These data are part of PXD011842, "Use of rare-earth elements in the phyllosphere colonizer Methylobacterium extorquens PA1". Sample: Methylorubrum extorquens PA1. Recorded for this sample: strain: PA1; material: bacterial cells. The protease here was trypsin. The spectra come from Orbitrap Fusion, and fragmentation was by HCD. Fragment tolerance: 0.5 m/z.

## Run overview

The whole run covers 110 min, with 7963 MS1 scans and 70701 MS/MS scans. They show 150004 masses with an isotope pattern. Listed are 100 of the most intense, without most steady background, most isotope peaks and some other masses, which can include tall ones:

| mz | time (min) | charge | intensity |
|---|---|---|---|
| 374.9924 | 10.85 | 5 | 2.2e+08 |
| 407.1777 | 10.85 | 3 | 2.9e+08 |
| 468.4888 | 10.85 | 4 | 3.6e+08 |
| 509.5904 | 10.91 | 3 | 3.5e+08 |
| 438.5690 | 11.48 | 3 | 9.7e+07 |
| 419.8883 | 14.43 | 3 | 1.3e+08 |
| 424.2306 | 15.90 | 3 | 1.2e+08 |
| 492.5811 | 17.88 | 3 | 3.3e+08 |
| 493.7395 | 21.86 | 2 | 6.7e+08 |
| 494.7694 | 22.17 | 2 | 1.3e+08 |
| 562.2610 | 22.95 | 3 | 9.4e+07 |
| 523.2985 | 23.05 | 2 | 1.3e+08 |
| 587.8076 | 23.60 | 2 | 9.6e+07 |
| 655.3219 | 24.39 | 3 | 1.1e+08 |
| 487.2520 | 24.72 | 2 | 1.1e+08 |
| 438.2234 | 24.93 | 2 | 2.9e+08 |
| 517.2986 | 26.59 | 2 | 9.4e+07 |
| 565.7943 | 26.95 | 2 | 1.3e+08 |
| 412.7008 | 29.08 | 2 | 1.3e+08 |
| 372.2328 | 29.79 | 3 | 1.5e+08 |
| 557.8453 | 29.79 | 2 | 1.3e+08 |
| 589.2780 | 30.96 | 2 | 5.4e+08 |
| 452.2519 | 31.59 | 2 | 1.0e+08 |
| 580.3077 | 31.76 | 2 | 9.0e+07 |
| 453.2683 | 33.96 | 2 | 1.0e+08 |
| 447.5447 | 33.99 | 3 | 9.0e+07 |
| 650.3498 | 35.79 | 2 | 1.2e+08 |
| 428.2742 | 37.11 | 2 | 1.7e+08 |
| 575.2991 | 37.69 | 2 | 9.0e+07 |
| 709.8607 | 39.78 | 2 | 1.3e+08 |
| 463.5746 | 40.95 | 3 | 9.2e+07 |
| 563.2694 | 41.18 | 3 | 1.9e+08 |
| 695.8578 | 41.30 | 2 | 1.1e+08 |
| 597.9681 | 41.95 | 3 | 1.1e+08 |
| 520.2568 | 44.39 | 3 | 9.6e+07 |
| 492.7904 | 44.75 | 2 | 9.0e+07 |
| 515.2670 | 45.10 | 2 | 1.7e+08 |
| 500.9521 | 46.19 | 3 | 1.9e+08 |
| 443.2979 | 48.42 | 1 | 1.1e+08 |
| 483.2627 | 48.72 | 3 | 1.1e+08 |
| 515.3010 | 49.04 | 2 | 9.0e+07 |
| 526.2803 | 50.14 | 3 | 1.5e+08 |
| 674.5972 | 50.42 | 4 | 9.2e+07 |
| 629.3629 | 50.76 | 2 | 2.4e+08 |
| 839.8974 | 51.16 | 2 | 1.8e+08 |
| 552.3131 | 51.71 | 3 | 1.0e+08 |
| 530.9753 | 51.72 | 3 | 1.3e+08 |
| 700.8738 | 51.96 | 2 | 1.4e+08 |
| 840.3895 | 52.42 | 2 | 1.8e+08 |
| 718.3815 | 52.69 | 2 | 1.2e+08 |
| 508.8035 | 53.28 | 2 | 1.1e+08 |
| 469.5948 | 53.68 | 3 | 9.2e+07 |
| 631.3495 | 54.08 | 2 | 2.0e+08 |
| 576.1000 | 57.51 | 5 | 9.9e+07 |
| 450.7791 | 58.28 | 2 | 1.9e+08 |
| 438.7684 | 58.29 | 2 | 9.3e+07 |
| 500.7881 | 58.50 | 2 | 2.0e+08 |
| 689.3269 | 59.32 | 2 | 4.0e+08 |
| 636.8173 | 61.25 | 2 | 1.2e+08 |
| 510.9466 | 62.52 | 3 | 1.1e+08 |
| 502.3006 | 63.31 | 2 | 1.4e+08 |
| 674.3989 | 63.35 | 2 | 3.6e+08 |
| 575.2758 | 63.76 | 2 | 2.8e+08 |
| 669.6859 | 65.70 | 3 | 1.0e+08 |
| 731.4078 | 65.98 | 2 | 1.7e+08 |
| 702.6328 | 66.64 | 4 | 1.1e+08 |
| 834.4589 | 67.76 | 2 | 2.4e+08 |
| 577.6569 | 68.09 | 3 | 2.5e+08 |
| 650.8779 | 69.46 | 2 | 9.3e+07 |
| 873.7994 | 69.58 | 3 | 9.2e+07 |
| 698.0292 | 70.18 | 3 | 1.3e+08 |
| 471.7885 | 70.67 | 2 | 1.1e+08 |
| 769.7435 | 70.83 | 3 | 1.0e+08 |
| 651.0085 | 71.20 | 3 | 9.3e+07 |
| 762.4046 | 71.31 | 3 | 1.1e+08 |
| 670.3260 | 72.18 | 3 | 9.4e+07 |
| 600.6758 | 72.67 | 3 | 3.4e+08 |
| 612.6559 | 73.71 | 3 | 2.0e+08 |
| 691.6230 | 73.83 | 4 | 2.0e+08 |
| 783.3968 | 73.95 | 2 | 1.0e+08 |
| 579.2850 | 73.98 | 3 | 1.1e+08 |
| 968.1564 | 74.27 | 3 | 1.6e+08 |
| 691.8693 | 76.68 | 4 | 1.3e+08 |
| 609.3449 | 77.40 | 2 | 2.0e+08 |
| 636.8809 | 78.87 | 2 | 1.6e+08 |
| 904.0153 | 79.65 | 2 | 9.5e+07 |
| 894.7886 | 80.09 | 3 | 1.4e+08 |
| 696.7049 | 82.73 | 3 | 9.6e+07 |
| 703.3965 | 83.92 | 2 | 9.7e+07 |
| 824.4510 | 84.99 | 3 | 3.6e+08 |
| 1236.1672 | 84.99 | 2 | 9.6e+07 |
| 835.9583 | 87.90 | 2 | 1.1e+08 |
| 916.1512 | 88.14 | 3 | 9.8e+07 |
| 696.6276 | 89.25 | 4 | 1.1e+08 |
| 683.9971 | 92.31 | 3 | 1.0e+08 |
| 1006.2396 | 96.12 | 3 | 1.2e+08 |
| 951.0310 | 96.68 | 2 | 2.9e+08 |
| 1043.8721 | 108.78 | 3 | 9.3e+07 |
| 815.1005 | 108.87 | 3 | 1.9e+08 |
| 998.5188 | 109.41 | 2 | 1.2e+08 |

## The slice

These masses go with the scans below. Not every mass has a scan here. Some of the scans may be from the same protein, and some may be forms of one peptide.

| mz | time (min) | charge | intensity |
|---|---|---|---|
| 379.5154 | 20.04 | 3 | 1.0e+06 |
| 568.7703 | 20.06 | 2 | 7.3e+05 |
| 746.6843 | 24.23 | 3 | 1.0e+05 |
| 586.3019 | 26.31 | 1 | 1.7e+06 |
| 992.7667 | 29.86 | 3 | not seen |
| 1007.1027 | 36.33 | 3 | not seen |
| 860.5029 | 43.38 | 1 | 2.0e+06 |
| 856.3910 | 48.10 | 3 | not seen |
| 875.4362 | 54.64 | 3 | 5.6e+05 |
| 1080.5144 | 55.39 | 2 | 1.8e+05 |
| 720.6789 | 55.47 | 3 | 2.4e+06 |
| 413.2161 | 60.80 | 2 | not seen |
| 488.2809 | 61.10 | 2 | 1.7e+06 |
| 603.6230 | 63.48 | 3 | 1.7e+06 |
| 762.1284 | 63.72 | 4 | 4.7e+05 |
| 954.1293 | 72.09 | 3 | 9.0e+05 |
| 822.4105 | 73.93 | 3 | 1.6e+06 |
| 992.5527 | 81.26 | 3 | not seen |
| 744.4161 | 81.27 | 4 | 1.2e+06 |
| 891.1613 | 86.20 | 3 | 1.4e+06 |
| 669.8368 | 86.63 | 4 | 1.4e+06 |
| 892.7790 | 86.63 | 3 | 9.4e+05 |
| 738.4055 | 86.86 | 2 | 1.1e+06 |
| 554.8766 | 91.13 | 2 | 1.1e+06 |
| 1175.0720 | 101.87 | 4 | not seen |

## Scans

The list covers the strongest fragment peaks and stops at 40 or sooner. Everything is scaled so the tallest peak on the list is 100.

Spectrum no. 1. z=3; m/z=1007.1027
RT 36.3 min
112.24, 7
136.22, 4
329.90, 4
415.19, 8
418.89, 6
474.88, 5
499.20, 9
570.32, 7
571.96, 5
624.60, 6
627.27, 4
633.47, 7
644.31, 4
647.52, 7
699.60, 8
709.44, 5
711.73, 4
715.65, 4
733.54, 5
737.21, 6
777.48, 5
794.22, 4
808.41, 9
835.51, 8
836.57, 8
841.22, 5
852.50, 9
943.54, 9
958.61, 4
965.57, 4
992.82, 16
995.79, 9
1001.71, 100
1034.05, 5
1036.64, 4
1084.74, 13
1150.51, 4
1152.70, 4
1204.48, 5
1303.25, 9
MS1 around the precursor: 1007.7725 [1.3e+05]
Proposed sequence: [+43.0058]-RGSAPPQDGEEGDEEEGAEAEHEAPQVR
Posterior probability: 35%
Interpreted peaks: 415.19 (b4), 418.89 (y7²⁺), 499.20 (y4), 570.32 (y5), 647.52 (y12²⁺), 709.44 (a7), 711.73 (y13²⁺), 737.21 (b7), 836.57 (y7), 852.50 (b8), 943.54 (b27-NH3³⁺ or b27-H2O³⁺), 965.57 (y8), 992.82 (b19²⁺), 1036.64 (y9), 1084.74 (y20²⁺), 1150.51 (b11-NH3), 1303.25 (y24²⁺)

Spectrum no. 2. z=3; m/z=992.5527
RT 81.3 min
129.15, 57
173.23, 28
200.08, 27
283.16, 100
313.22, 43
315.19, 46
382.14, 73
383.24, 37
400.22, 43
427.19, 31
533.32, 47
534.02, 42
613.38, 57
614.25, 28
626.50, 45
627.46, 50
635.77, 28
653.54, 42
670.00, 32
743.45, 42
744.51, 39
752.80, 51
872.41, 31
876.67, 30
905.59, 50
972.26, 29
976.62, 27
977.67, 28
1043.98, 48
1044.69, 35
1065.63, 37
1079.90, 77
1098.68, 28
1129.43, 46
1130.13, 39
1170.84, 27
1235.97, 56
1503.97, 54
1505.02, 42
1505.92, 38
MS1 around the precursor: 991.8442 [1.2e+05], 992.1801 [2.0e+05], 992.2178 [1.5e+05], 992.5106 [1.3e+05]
Proposed sequence: FRGIIGVPSADGTTVPIDLPDVKPGLPSR with an M+1 precursor
Posterior probability: 60%
Interpreted peaks: 626.50 (y6), 743.45 (b7), 752.80 (y14²⁺), 872.41 (y26³⁺), 905.59 (b27³⁺), 1065.63 (y10), 1170.84 (b12), 1503.97 (y14), 1505.02 (y14 iso1)

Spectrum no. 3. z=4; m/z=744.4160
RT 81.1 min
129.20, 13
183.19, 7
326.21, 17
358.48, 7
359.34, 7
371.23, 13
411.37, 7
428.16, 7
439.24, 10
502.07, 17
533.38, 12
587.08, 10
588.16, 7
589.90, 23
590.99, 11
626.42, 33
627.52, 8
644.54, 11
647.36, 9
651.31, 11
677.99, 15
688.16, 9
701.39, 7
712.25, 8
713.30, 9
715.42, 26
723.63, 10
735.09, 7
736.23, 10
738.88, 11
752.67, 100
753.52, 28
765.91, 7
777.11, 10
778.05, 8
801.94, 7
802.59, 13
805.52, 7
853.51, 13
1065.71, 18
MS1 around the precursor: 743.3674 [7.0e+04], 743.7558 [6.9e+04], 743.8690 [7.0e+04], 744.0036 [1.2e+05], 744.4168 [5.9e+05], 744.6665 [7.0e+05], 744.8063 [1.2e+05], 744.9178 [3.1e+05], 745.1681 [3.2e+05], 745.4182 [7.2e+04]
Proposed sequence: FRGIIGVPSADGTTVPIDLPDVKPGLPSR
Posterior probability: 90%
Interpreted peaks: 359.34 (y3), 502.07 (y14³⁺), 533.38 (y10²⁺), 589.90 (y11²⁺), 626.42 (y6), 627.52 (y6 iso1), 644.54 (b6), 647.36 (y12²⁺), 715.42 (a7), 752.67 (y14²⁺), 801.94 (y15²⁺), 853.51 (y8), 1065.71 (y10)

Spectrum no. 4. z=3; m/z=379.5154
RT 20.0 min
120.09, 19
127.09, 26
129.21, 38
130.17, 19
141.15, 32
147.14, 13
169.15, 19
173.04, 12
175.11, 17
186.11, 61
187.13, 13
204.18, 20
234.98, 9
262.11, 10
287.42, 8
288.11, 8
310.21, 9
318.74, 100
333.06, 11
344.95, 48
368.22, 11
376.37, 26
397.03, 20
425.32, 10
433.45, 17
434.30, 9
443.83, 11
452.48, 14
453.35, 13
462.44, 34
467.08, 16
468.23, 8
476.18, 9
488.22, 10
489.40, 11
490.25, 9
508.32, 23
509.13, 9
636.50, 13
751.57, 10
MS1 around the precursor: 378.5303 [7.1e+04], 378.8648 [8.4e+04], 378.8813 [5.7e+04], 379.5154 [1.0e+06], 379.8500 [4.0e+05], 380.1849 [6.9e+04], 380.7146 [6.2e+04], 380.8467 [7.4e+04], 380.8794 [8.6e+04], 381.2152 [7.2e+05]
Proposed sequence: NVGDDFREGK
Posterior probability: 99%
Interpreted peaks: 120.09 (imm F), 129.21 (y1-H2O), 147.14 (y1), 186.11 (a2 or y2-H2O), 204.18 (y2), 318.74 (y5²⁺), 333.06 (y3), 368.22 (b4-H2O), 376.37 (y6²⁺), 462.44 (y8²⁺), 489.40 (y4), 636.50 (y5), 751.57 (y6)

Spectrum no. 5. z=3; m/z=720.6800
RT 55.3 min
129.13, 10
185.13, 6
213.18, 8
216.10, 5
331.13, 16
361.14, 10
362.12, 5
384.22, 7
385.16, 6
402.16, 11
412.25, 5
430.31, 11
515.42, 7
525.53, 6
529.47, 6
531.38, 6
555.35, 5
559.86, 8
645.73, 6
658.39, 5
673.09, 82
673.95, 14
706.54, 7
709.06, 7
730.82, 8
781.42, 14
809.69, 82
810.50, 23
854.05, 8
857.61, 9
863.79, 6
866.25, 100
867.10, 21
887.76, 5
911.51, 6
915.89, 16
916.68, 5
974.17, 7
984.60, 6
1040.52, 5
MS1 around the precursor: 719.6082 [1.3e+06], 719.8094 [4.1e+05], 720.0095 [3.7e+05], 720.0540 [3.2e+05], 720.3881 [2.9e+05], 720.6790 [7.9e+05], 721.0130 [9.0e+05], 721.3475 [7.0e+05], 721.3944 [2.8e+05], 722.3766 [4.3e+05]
Proposed sequence: AGSDVIGTDPEIRTEEEWR
Posterior probability: 99%
Interpreted peaks: 129.13 (b2), 216.10 (b3), 331.13 (b4), 361.14 (y2), 402.16 (a5), 412.25 (b5-H2O), 430.31 (b5), 559.86 (y8²⁺), 673.09 (y10²⁺), 809.69 (y13²⁺), 866.25 (y14²⁺), 915.89 (y15²⁺), 984.60 (b18-H2O²⁺)

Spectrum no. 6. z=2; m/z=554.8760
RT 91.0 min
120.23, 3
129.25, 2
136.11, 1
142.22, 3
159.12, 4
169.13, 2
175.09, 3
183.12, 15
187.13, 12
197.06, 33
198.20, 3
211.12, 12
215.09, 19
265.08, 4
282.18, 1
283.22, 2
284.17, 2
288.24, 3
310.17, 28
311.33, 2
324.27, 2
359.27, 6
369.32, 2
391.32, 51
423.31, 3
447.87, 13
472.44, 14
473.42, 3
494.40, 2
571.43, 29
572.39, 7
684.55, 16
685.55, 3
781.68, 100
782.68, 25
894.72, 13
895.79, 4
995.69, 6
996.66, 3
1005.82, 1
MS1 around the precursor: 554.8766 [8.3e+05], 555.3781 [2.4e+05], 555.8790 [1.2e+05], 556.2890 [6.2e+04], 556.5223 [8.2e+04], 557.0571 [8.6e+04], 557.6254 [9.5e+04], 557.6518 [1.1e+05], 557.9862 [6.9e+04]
Proposed sequence: ITLPIVLALR
Posterior probability: 99%
Interpreted peaks: 175.09 (y1), 187.13 (a2), 197.06 (b2-H2O), 215.09 (b2), 288.24 (y2), 310.17 (b3-H2O), 359.27 (y3), 391.32 (y7²⁺), 447.87 (y8²⁺), 472.44 (y4), 473.42 (y4 iso1), 571.43 (y5), 572.39 (y5 iso1), 684.55 (y6), 685.55 (y6 iso1), 781.68 (y7), 782.68 (y7 iso1), 894.72 (y8), 895.79 (y8 iso1), 995.69 (y9), 996.66 (y9 iso1)

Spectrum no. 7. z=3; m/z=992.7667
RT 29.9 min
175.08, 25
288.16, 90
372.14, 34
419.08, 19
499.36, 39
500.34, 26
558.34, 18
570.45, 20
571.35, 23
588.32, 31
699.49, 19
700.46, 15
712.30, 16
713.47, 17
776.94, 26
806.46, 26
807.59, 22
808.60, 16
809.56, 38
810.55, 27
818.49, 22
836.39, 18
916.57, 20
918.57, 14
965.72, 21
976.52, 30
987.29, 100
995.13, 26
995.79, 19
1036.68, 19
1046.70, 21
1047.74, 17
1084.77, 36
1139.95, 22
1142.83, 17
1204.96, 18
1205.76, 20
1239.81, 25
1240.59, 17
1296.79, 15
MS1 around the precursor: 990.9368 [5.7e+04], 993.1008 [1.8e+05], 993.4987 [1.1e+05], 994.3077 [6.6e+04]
Proposed sequence: RGSAPPQDGEEGDEEEGAEAEHEAPQVR
Posterior probability: 99%
Interpreted peaks: 175.08 (y1), 372.14 (b4), 419.08 (y7²⁺), 499.36 (y4), 570.45 (y5), 699.49 (y6), 713.47 (b14²⁺), 809.56 (b8), 818.49 (y7-H2O), 836.39 (y7), 965.72 (y8), 1036.68 (y9), 1084.77 (y20²⁺), 1139.95 (b22²⁺), 1239.81 (b24²⁺), 1296.79 (b13)

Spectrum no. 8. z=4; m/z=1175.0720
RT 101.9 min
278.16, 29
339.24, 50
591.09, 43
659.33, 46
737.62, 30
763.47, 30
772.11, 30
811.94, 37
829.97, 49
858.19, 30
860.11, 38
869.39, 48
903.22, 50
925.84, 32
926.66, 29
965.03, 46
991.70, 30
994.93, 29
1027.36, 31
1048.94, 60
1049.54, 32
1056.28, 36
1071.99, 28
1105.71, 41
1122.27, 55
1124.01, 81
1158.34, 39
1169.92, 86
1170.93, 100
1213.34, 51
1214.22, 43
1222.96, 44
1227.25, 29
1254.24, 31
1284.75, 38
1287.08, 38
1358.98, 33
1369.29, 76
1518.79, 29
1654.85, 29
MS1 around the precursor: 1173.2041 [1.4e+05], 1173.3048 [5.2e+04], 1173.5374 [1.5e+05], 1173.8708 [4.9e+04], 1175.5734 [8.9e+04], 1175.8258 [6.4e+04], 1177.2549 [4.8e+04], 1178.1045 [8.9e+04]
Proposed sequence: unidentified

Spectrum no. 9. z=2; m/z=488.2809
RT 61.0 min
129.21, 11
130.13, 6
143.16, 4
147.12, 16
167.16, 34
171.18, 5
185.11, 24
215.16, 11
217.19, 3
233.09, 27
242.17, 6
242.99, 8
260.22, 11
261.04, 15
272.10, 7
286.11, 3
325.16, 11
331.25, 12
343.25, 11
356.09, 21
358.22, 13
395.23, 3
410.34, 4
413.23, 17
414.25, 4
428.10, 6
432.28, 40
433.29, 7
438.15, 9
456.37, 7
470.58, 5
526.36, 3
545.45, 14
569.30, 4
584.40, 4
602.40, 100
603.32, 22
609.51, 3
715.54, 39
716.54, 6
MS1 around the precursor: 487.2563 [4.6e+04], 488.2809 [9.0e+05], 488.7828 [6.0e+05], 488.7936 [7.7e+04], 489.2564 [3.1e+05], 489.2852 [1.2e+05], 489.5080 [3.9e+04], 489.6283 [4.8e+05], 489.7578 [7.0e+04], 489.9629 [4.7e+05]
Proposed sequence: EMLGLTALK
Posterior probability: 99%
Interpreted peaks: 129.21 (y1-H2O), 147.12 (y1), 233.09 (a2), 242.17 (y2-H2O), 242.99 (b2-H2O), 260.22 (y2), 261.04 (b2), 331.25 (y3), 356.09 (b3-H2O), 358.22 (y7²⁺), 413.23 (b4-H2O), 432.28 (y4), 433.29 (y4 iso1), 526.36 (b5-H2O), 545.45 (y5), 584.40 (y6-H2O), 602.40 (y6), 603.32 (y6 iso1), 715.54 (y7), 716.54 (y7 iso1)

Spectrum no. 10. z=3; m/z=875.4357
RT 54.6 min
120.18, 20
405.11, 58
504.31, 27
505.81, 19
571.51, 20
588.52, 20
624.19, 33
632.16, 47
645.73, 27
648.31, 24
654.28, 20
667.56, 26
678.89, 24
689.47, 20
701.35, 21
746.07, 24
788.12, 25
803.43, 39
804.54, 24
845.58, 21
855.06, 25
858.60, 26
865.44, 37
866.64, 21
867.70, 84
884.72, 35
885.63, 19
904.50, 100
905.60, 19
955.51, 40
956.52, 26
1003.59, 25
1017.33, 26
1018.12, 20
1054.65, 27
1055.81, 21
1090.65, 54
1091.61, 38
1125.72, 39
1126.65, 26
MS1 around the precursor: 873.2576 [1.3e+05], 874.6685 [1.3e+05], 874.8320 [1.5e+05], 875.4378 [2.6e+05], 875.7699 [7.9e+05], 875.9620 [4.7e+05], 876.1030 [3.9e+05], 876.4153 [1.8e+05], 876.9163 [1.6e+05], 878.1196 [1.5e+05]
Proposed sequence: unidentified

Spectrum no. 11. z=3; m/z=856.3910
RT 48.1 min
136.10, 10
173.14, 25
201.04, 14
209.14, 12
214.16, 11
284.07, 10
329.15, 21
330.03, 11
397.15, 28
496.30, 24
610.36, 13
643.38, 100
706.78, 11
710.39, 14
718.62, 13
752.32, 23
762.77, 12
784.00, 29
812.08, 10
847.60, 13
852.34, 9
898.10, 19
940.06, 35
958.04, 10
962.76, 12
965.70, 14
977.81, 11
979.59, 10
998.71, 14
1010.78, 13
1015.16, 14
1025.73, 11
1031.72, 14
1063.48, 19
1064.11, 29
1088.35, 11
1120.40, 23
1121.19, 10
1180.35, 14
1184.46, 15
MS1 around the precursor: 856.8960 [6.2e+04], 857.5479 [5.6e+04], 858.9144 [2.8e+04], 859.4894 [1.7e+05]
Proposed sequence: TVQIMAERPDGTM[+15.9949]GVDEC[+57.0215]EAVSR
Posterior probability: 50%
Other contenders: TVQIM[+15.9949]AERPDGTMGVDEC[+57.0215]EAVSR (prob. 40%)
The fragments leave the site open.
Interpreted peaks (top candidate): 173.14 (a2), 201.04 (b2), 329.15 (b3), 752.32 (b14²⁺), 898.10 (y16²⁺), 962.76 (y17²⁺), 1063.48 (y19²⁺), 1120.40 (y20²⁺), 1184.46 (y21²⁺)

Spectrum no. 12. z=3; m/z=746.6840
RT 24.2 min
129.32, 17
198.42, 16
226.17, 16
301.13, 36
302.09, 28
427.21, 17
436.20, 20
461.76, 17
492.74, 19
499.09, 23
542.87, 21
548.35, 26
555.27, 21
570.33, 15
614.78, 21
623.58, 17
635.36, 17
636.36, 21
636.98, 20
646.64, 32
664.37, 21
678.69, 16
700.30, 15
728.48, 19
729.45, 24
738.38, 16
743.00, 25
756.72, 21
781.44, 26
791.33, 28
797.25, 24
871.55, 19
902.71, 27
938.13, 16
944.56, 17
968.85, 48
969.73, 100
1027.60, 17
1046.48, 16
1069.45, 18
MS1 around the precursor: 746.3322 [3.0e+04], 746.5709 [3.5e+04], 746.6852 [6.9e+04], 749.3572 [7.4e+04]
Proposed sequence: no reliable match

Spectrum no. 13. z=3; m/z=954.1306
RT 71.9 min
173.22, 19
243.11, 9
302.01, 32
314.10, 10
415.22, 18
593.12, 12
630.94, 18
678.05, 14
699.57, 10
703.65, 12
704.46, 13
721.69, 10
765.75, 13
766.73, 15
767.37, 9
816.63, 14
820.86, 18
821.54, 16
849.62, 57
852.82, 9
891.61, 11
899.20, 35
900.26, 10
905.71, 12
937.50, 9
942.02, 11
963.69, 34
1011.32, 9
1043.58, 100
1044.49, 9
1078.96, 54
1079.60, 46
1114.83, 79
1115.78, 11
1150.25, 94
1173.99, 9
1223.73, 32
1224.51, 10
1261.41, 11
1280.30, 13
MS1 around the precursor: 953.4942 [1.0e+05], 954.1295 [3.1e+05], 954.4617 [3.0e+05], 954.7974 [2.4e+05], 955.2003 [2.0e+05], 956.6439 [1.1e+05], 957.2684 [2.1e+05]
Proposed sequence: TAELFAAAC[+57.0215]EVGPVLAGRPESEQAAC[+57.0215]R
Posterior probability: 99%
Interpreted peaks: 173.22 (b2), 302.01 (b3), 415.22 (b4), 630.94 (y11²⁺), 704.46 (b7), 765.75 (b15²⁺), 767.37 (y22³⁺), 821.54 (y7), 849.62 (y16²⁺), 899.20 (y17²⁺), 963.69 (y18²⁺), 1043.58 (y19²⁺), 1078.96 (y20²⁺), 1114.83 (y21²⁺), 1150.25 (y22²⁺), 1223.73 (y23²⁺), 1280.30 (y24²⁺)

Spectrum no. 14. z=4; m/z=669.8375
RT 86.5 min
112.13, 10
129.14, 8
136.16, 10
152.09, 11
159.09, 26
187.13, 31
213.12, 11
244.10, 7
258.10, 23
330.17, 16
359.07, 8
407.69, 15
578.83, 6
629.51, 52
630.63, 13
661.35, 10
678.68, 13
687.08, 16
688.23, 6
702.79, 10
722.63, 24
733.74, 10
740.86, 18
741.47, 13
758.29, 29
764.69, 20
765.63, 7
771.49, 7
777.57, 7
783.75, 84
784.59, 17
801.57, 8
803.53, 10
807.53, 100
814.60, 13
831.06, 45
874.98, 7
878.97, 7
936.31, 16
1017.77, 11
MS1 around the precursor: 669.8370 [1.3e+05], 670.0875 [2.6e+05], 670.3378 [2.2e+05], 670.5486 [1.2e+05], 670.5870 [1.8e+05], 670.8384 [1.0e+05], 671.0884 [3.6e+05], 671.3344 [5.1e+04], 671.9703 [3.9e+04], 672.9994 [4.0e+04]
Proposed sequence: DAAAGADAYDKLAADTGIGDALRDLAR
Posterior probability: 99%
Interpreted peaks: 136.16 (imm Y), 159.09 (a2), 187.13 (b2), 258.10 (b3), 359.07 (y3), 578.83 (y11²⁺), 629.51 (y12²⁺), 687.08 (y13²⁺), 702.79 (y20³⁺), 722.63 (y14²⁺), 740.86 (y21³⁺), 758.29 (y15²⁺), 764.69 (y22³⁺), 777.57 (y23-H2O³⁺), 783.75 (y23³⁺), 807.53 (y24³⁺), 814.60 (y7), 831.06 (y25³⁺), 878.97 (y17²⁺), 936.31 (y18²⁺), 1017.77 (y19²⁺)

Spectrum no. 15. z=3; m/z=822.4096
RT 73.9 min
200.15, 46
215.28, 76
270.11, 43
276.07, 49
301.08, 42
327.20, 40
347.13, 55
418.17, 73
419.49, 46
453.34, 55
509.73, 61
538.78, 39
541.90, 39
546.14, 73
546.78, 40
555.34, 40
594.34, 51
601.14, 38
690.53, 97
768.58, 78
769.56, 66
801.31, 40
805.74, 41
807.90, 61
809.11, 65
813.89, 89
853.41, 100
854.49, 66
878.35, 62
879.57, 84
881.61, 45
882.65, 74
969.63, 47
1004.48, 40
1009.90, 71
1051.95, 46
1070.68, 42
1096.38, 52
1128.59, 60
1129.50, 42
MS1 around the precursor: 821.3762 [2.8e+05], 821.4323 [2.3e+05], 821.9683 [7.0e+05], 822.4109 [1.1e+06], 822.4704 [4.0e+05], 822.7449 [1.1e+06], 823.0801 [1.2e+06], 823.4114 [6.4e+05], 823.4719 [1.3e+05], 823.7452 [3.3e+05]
Proposed sequence: LRPILTLAC[+57.0215]ADLC[+57.0215]DYGSGDGAVK
Posterior probability: 90%
Interpreted peaks: 270.11 (b2), 546.14 (y6), 555.34 (b10²⁺), 690.53 (y8), 853.41 (y9), 854.49 (y9 iso1), 1128.59 (y11), 1129.50 (y11 iso1)

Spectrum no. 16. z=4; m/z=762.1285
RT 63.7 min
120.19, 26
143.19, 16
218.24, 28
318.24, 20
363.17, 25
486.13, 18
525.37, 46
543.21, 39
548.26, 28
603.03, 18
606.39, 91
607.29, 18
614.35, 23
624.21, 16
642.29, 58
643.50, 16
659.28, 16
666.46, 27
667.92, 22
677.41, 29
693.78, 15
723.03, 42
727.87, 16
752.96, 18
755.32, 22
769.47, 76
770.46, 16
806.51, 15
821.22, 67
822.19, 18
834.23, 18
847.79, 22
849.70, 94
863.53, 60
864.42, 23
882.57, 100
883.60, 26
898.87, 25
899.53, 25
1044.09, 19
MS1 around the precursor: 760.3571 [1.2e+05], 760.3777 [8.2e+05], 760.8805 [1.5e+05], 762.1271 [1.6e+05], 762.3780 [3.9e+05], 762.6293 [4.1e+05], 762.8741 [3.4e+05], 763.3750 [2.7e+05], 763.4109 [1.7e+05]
Against scan 13, this peptide measures about 185.11 Da heavier. The peaks in common include that scan's y16²⁺ and y17²⁺. Moved by the same mass, divided by the ion's charge: that scan's y11²⁺ to 723.03 (y13²⁺ here).
Proposed sequence: GKTAELFAAAC[+57.0215]EVGPVLAGRPESEQAAC[+57.0215]R
Posterior probability: 60%
Interpreted peaks: 120.19 (imm F), 666.46 (y12²⁺), 723.03 (y13²⁺), 821.22 (y7 or y15²⁺), 849.70 (y16²⁺), 898.87 (y17²⁺)

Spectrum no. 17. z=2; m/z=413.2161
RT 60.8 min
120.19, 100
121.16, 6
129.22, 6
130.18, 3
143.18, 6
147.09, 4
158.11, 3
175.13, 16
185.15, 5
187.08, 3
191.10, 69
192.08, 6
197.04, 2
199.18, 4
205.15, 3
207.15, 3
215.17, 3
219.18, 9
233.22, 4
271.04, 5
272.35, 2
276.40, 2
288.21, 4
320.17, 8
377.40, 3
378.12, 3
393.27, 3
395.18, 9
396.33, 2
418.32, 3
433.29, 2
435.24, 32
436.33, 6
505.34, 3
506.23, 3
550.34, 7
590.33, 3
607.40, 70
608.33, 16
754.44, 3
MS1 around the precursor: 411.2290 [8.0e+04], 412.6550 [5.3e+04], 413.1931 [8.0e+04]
Proposed sequence: AFGDFLR
Posterior probability: 99%
Interpreted peaks: 120.19 (imm F), 158.11 (y1-NH3), 175.13 (y1), 191.10 (a2), 219.18 (b2), 288.21 (y2), 418.32 (y3-NH3), 435.24 (y3), 436.33 (y3 iso1), 550.34 (y4), 590.33 (y5-NH3), 607.40 (y5), 608.33 (y5 iso1), 754.44 (y6)

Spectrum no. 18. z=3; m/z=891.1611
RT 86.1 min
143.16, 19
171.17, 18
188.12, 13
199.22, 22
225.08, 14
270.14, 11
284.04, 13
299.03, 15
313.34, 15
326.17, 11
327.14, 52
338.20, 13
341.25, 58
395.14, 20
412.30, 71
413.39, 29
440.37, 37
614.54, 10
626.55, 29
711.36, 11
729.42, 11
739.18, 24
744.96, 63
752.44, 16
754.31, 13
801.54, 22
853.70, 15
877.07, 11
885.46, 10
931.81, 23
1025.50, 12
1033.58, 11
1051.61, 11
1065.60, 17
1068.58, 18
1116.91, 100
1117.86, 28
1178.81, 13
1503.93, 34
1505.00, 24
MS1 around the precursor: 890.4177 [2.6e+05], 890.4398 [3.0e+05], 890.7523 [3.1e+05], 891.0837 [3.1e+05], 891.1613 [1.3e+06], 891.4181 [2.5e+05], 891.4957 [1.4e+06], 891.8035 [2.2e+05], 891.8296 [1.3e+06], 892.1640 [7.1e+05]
Relative to scan 3, the neutral mass is about 303.17 Da lighter. The peaks in common include that scan's y6, y8, y10 and y14²⁺. Shifted by that mass: scan 3's b6 to 341.25 (b4 here).
Proposed sequence: GIIGVPSADGTTVPIDLPDVKPGLPSR
Posterior probability: 90%
Interpreted peaks: 143.16 (a2), 171.17 (b2), 341.25 (b4), 412.30 (a5), 440.37 (b5), 626.55 (y6), 744.96 (y22³⁺), 752.44 (y14²⁺), 853.70 (y8), 885.46 (precursor-H2O³⁺), 931.81 (y18²⁺), 1051.61 (b12-H2O), 1065.60 (y10), 1116.91 (y22²⁺), 1178.81 (y11), 1503.93 (y14), 1505.00 (y14 iso1)

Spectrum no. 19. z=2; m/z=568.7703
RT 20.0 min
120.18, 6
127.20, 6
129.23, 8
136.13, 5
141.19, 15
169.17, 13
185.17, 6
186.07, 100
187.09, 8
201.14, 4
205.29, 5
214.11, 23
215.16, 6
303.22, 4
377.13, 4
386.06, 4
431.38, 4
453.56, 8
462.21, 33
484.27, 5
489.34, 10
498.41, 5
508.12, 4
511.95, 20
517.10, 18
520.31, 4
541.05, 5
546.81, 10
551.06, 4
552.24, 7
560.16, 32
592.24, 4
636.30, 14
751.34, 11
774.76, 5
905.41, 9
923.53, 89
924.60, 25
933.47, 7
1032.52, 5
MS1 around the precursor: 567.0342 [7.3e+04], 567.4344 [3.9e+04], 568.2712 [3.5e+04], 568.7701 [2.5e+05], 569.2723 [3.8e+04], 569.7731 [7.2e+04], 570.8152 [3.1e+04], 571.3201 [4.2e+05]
Same neutral mass as scan 4, in a different charge state and at about the same time. The peaks in common include scan 4's y4, y5, y6 and y8²⁺.
Proposed sequence: NVGDDFREGK
Posterior probability: 99%
Interpreted peaks: 120.18 (imm F), 129.23 (y1-H2O), 186.07 (a2), 214.11 (b2), 386.06 (b4), 462.21 (y8²⁺), 484.27 (b5-NH3), 489.34 (y4), 511.95 (y9²⁺), 560.16 (precursor-H2O²⁺), 636.30 (y5), 751.34 (y6), 905.41 (y8-H2O or a8), 923.53 (y8), 924.60 (y8 iso1), 933.47 (b8)

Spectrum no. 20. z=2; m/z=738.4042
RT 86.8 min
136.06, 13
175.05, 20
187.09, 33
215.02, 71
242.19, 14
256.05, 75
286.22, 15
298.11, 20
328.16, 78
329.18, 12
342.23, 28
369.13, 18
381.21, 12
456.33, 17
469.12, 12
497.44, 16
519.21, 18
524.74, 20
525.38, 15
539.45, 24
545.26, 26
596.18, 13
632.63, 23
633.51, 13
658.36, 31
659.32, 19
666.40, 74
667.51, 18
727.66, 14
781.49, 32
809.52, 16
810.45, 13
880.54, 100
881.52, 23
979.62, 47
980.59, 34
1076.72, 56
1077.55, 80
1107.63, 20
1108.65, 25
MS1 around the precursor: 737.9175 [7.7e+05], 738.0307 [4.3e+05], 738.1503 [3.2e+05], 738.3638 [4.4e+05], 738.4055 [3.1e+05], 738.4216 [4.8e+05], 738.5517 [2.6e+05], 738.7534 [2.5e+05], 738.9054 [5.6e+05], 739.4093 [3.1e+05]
Proposed sequence: AALLQVVDFC[+57.0215]IAR
Posterior probability: 99%
Interpreted peaks: 175.05 (y1), 256.05 (b3), 342.23 (y3-NH3), 369.13 (b4), 497.44 (b5), 519.21 (y4), 666.40 (y5), 667.51 (y5 iso1), 781.49 (y6), 880.54 (y7), 881.52 (y7 iso1), 979.62 (y8), 980.59 (y8 iso1), 1107.63 (y9)

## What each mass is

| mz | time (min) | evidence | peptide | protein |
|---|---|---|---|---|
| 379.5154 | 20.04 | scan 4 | NVGDDFREGK | Octaprenyl diphosphate synthase (A0AAX3WCA5) |
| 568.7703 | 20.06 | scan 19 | NVGDDFREGK | Octaprenyl diphosphate synthase (A0AAX3WCA5) |
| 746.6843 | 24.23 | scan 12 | no label | - |
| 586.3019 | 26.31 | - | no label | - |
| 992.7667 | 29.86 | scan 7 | RGSAPPQDGEEGDEEEGAEAEHEAPQVR | rimP |
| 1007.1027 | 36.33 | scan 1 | [+43.0058]-RGSAPPQDGEEGDEEEGAEAEHEAPQVR (only a guess) | rimP, if the peptide is right |
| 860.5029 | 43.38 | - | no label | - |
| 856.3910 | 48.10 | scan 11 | TVQIMAERPDGTM[+15.9949]GVDEC[+57.0215]EAVSR (site uncertain) | rimP |
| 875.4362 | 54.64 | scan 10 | no label | - |
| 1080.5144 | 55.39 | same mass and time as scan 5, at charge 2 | AGSDVIGTDPEIRTEEEWR | peptide-methionine (R)-S-oxide reductase (B7L0M8) |
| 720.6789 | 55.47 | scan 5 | AGSDVIGTDPEIRTEEEWR | peptide-methionine (R)-S-oxide reductase (B7L0M8) |
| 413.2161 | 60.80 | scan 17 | AFGDFLR | mxaE |
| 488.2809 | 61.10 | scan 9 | EMLGLTALK | Tetratricopeptide repeat protein (A0AAX3WFA1) |
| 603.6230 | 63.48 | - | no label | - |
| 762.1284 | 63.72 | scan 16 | GKTAELFAAAC[+57.0215]EVGPVLAGRPESEQAAC[+57.0215]R (uncertain) | Octaprenyl diphosphate synthase (A0AAX3WCA5), if the peptide is right |
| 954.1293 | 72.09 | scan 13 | TAELFAAAC[+57.0215]EVGPVLAGRPESEQAAC[+57.0215]R | Octaprenyl diphosphate synthase (A0AAX3WCA5) |
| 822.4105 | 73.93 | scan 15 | LRPILTLAC[+57.0215]ADLC[+57.0215]DYGSGDGAVK | Octaprenyl diphosphate synthase (A0AAX3WCA5) |
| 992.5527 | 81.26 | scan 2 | FRGIIGVPSADGTTVPIDLPDVKPGLPSR with an M+1 precursor (uncertain) | rimP, if the peptide is right |
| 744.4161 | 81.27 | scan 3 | FRGIIGVPSADGTTVPIDLPDVKPGLPSR | rimP |
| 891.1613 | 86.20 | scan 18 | GIIGVPSADGTTVPIDLPDVKPGLPSR | rimP |
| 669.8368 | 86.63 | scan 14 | DAAAGADAYDKLAADTGIGDALRDLAR | Tetratricopeptide repeat protein (A0AAX3WFA1) |
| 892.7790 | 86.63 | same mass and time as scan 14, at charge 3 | DAAAGADAYDKLAADTGIGDALRDLAR | Tetratricopeptide repeat protein (A0AAX3WFA1) |
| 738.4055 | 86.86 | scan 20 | AALLQVVDFC[+57.0215]IAR | Octaprenyl diphosphate synthase (A0AAX3WCA5) |
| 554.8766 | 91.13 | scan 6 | ITLPIVLALR | Octaprenyl diphosphate synthase (A0AAX3WCA5) |
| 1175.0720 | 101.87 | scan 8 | no label | - |

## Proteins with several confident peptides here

- Scans 3, 7, 11 and 18: 4 peptides of Ribosome maturation factor RimP (rimP, A9W685, Methylorubrum extorquens). These scans cover residues 46-68, 125-153 and 179-206 of its 251 residues. Scans 1 and 2 may belong here too.
- Scans 4, 6, 13, 15, 19 and 20: 5 peptides of Octaprenyl diphosphate synthase (KEC54_17230, A0AAX3WCA5, Methylorubrum extorquens). These scans cover residues 62-84, 187-213, 242-261 and 326-338 of its 340 residues. Scan 16 may belong here too.
- Scans 9 and 14: 2 peptides of Tetratricopeptide repeat protein (KEC54_22720, A0AAX3WFA1, Methylorubrum extorquens). These scans cover residues 109-135 and 171-179 of its 236 residues.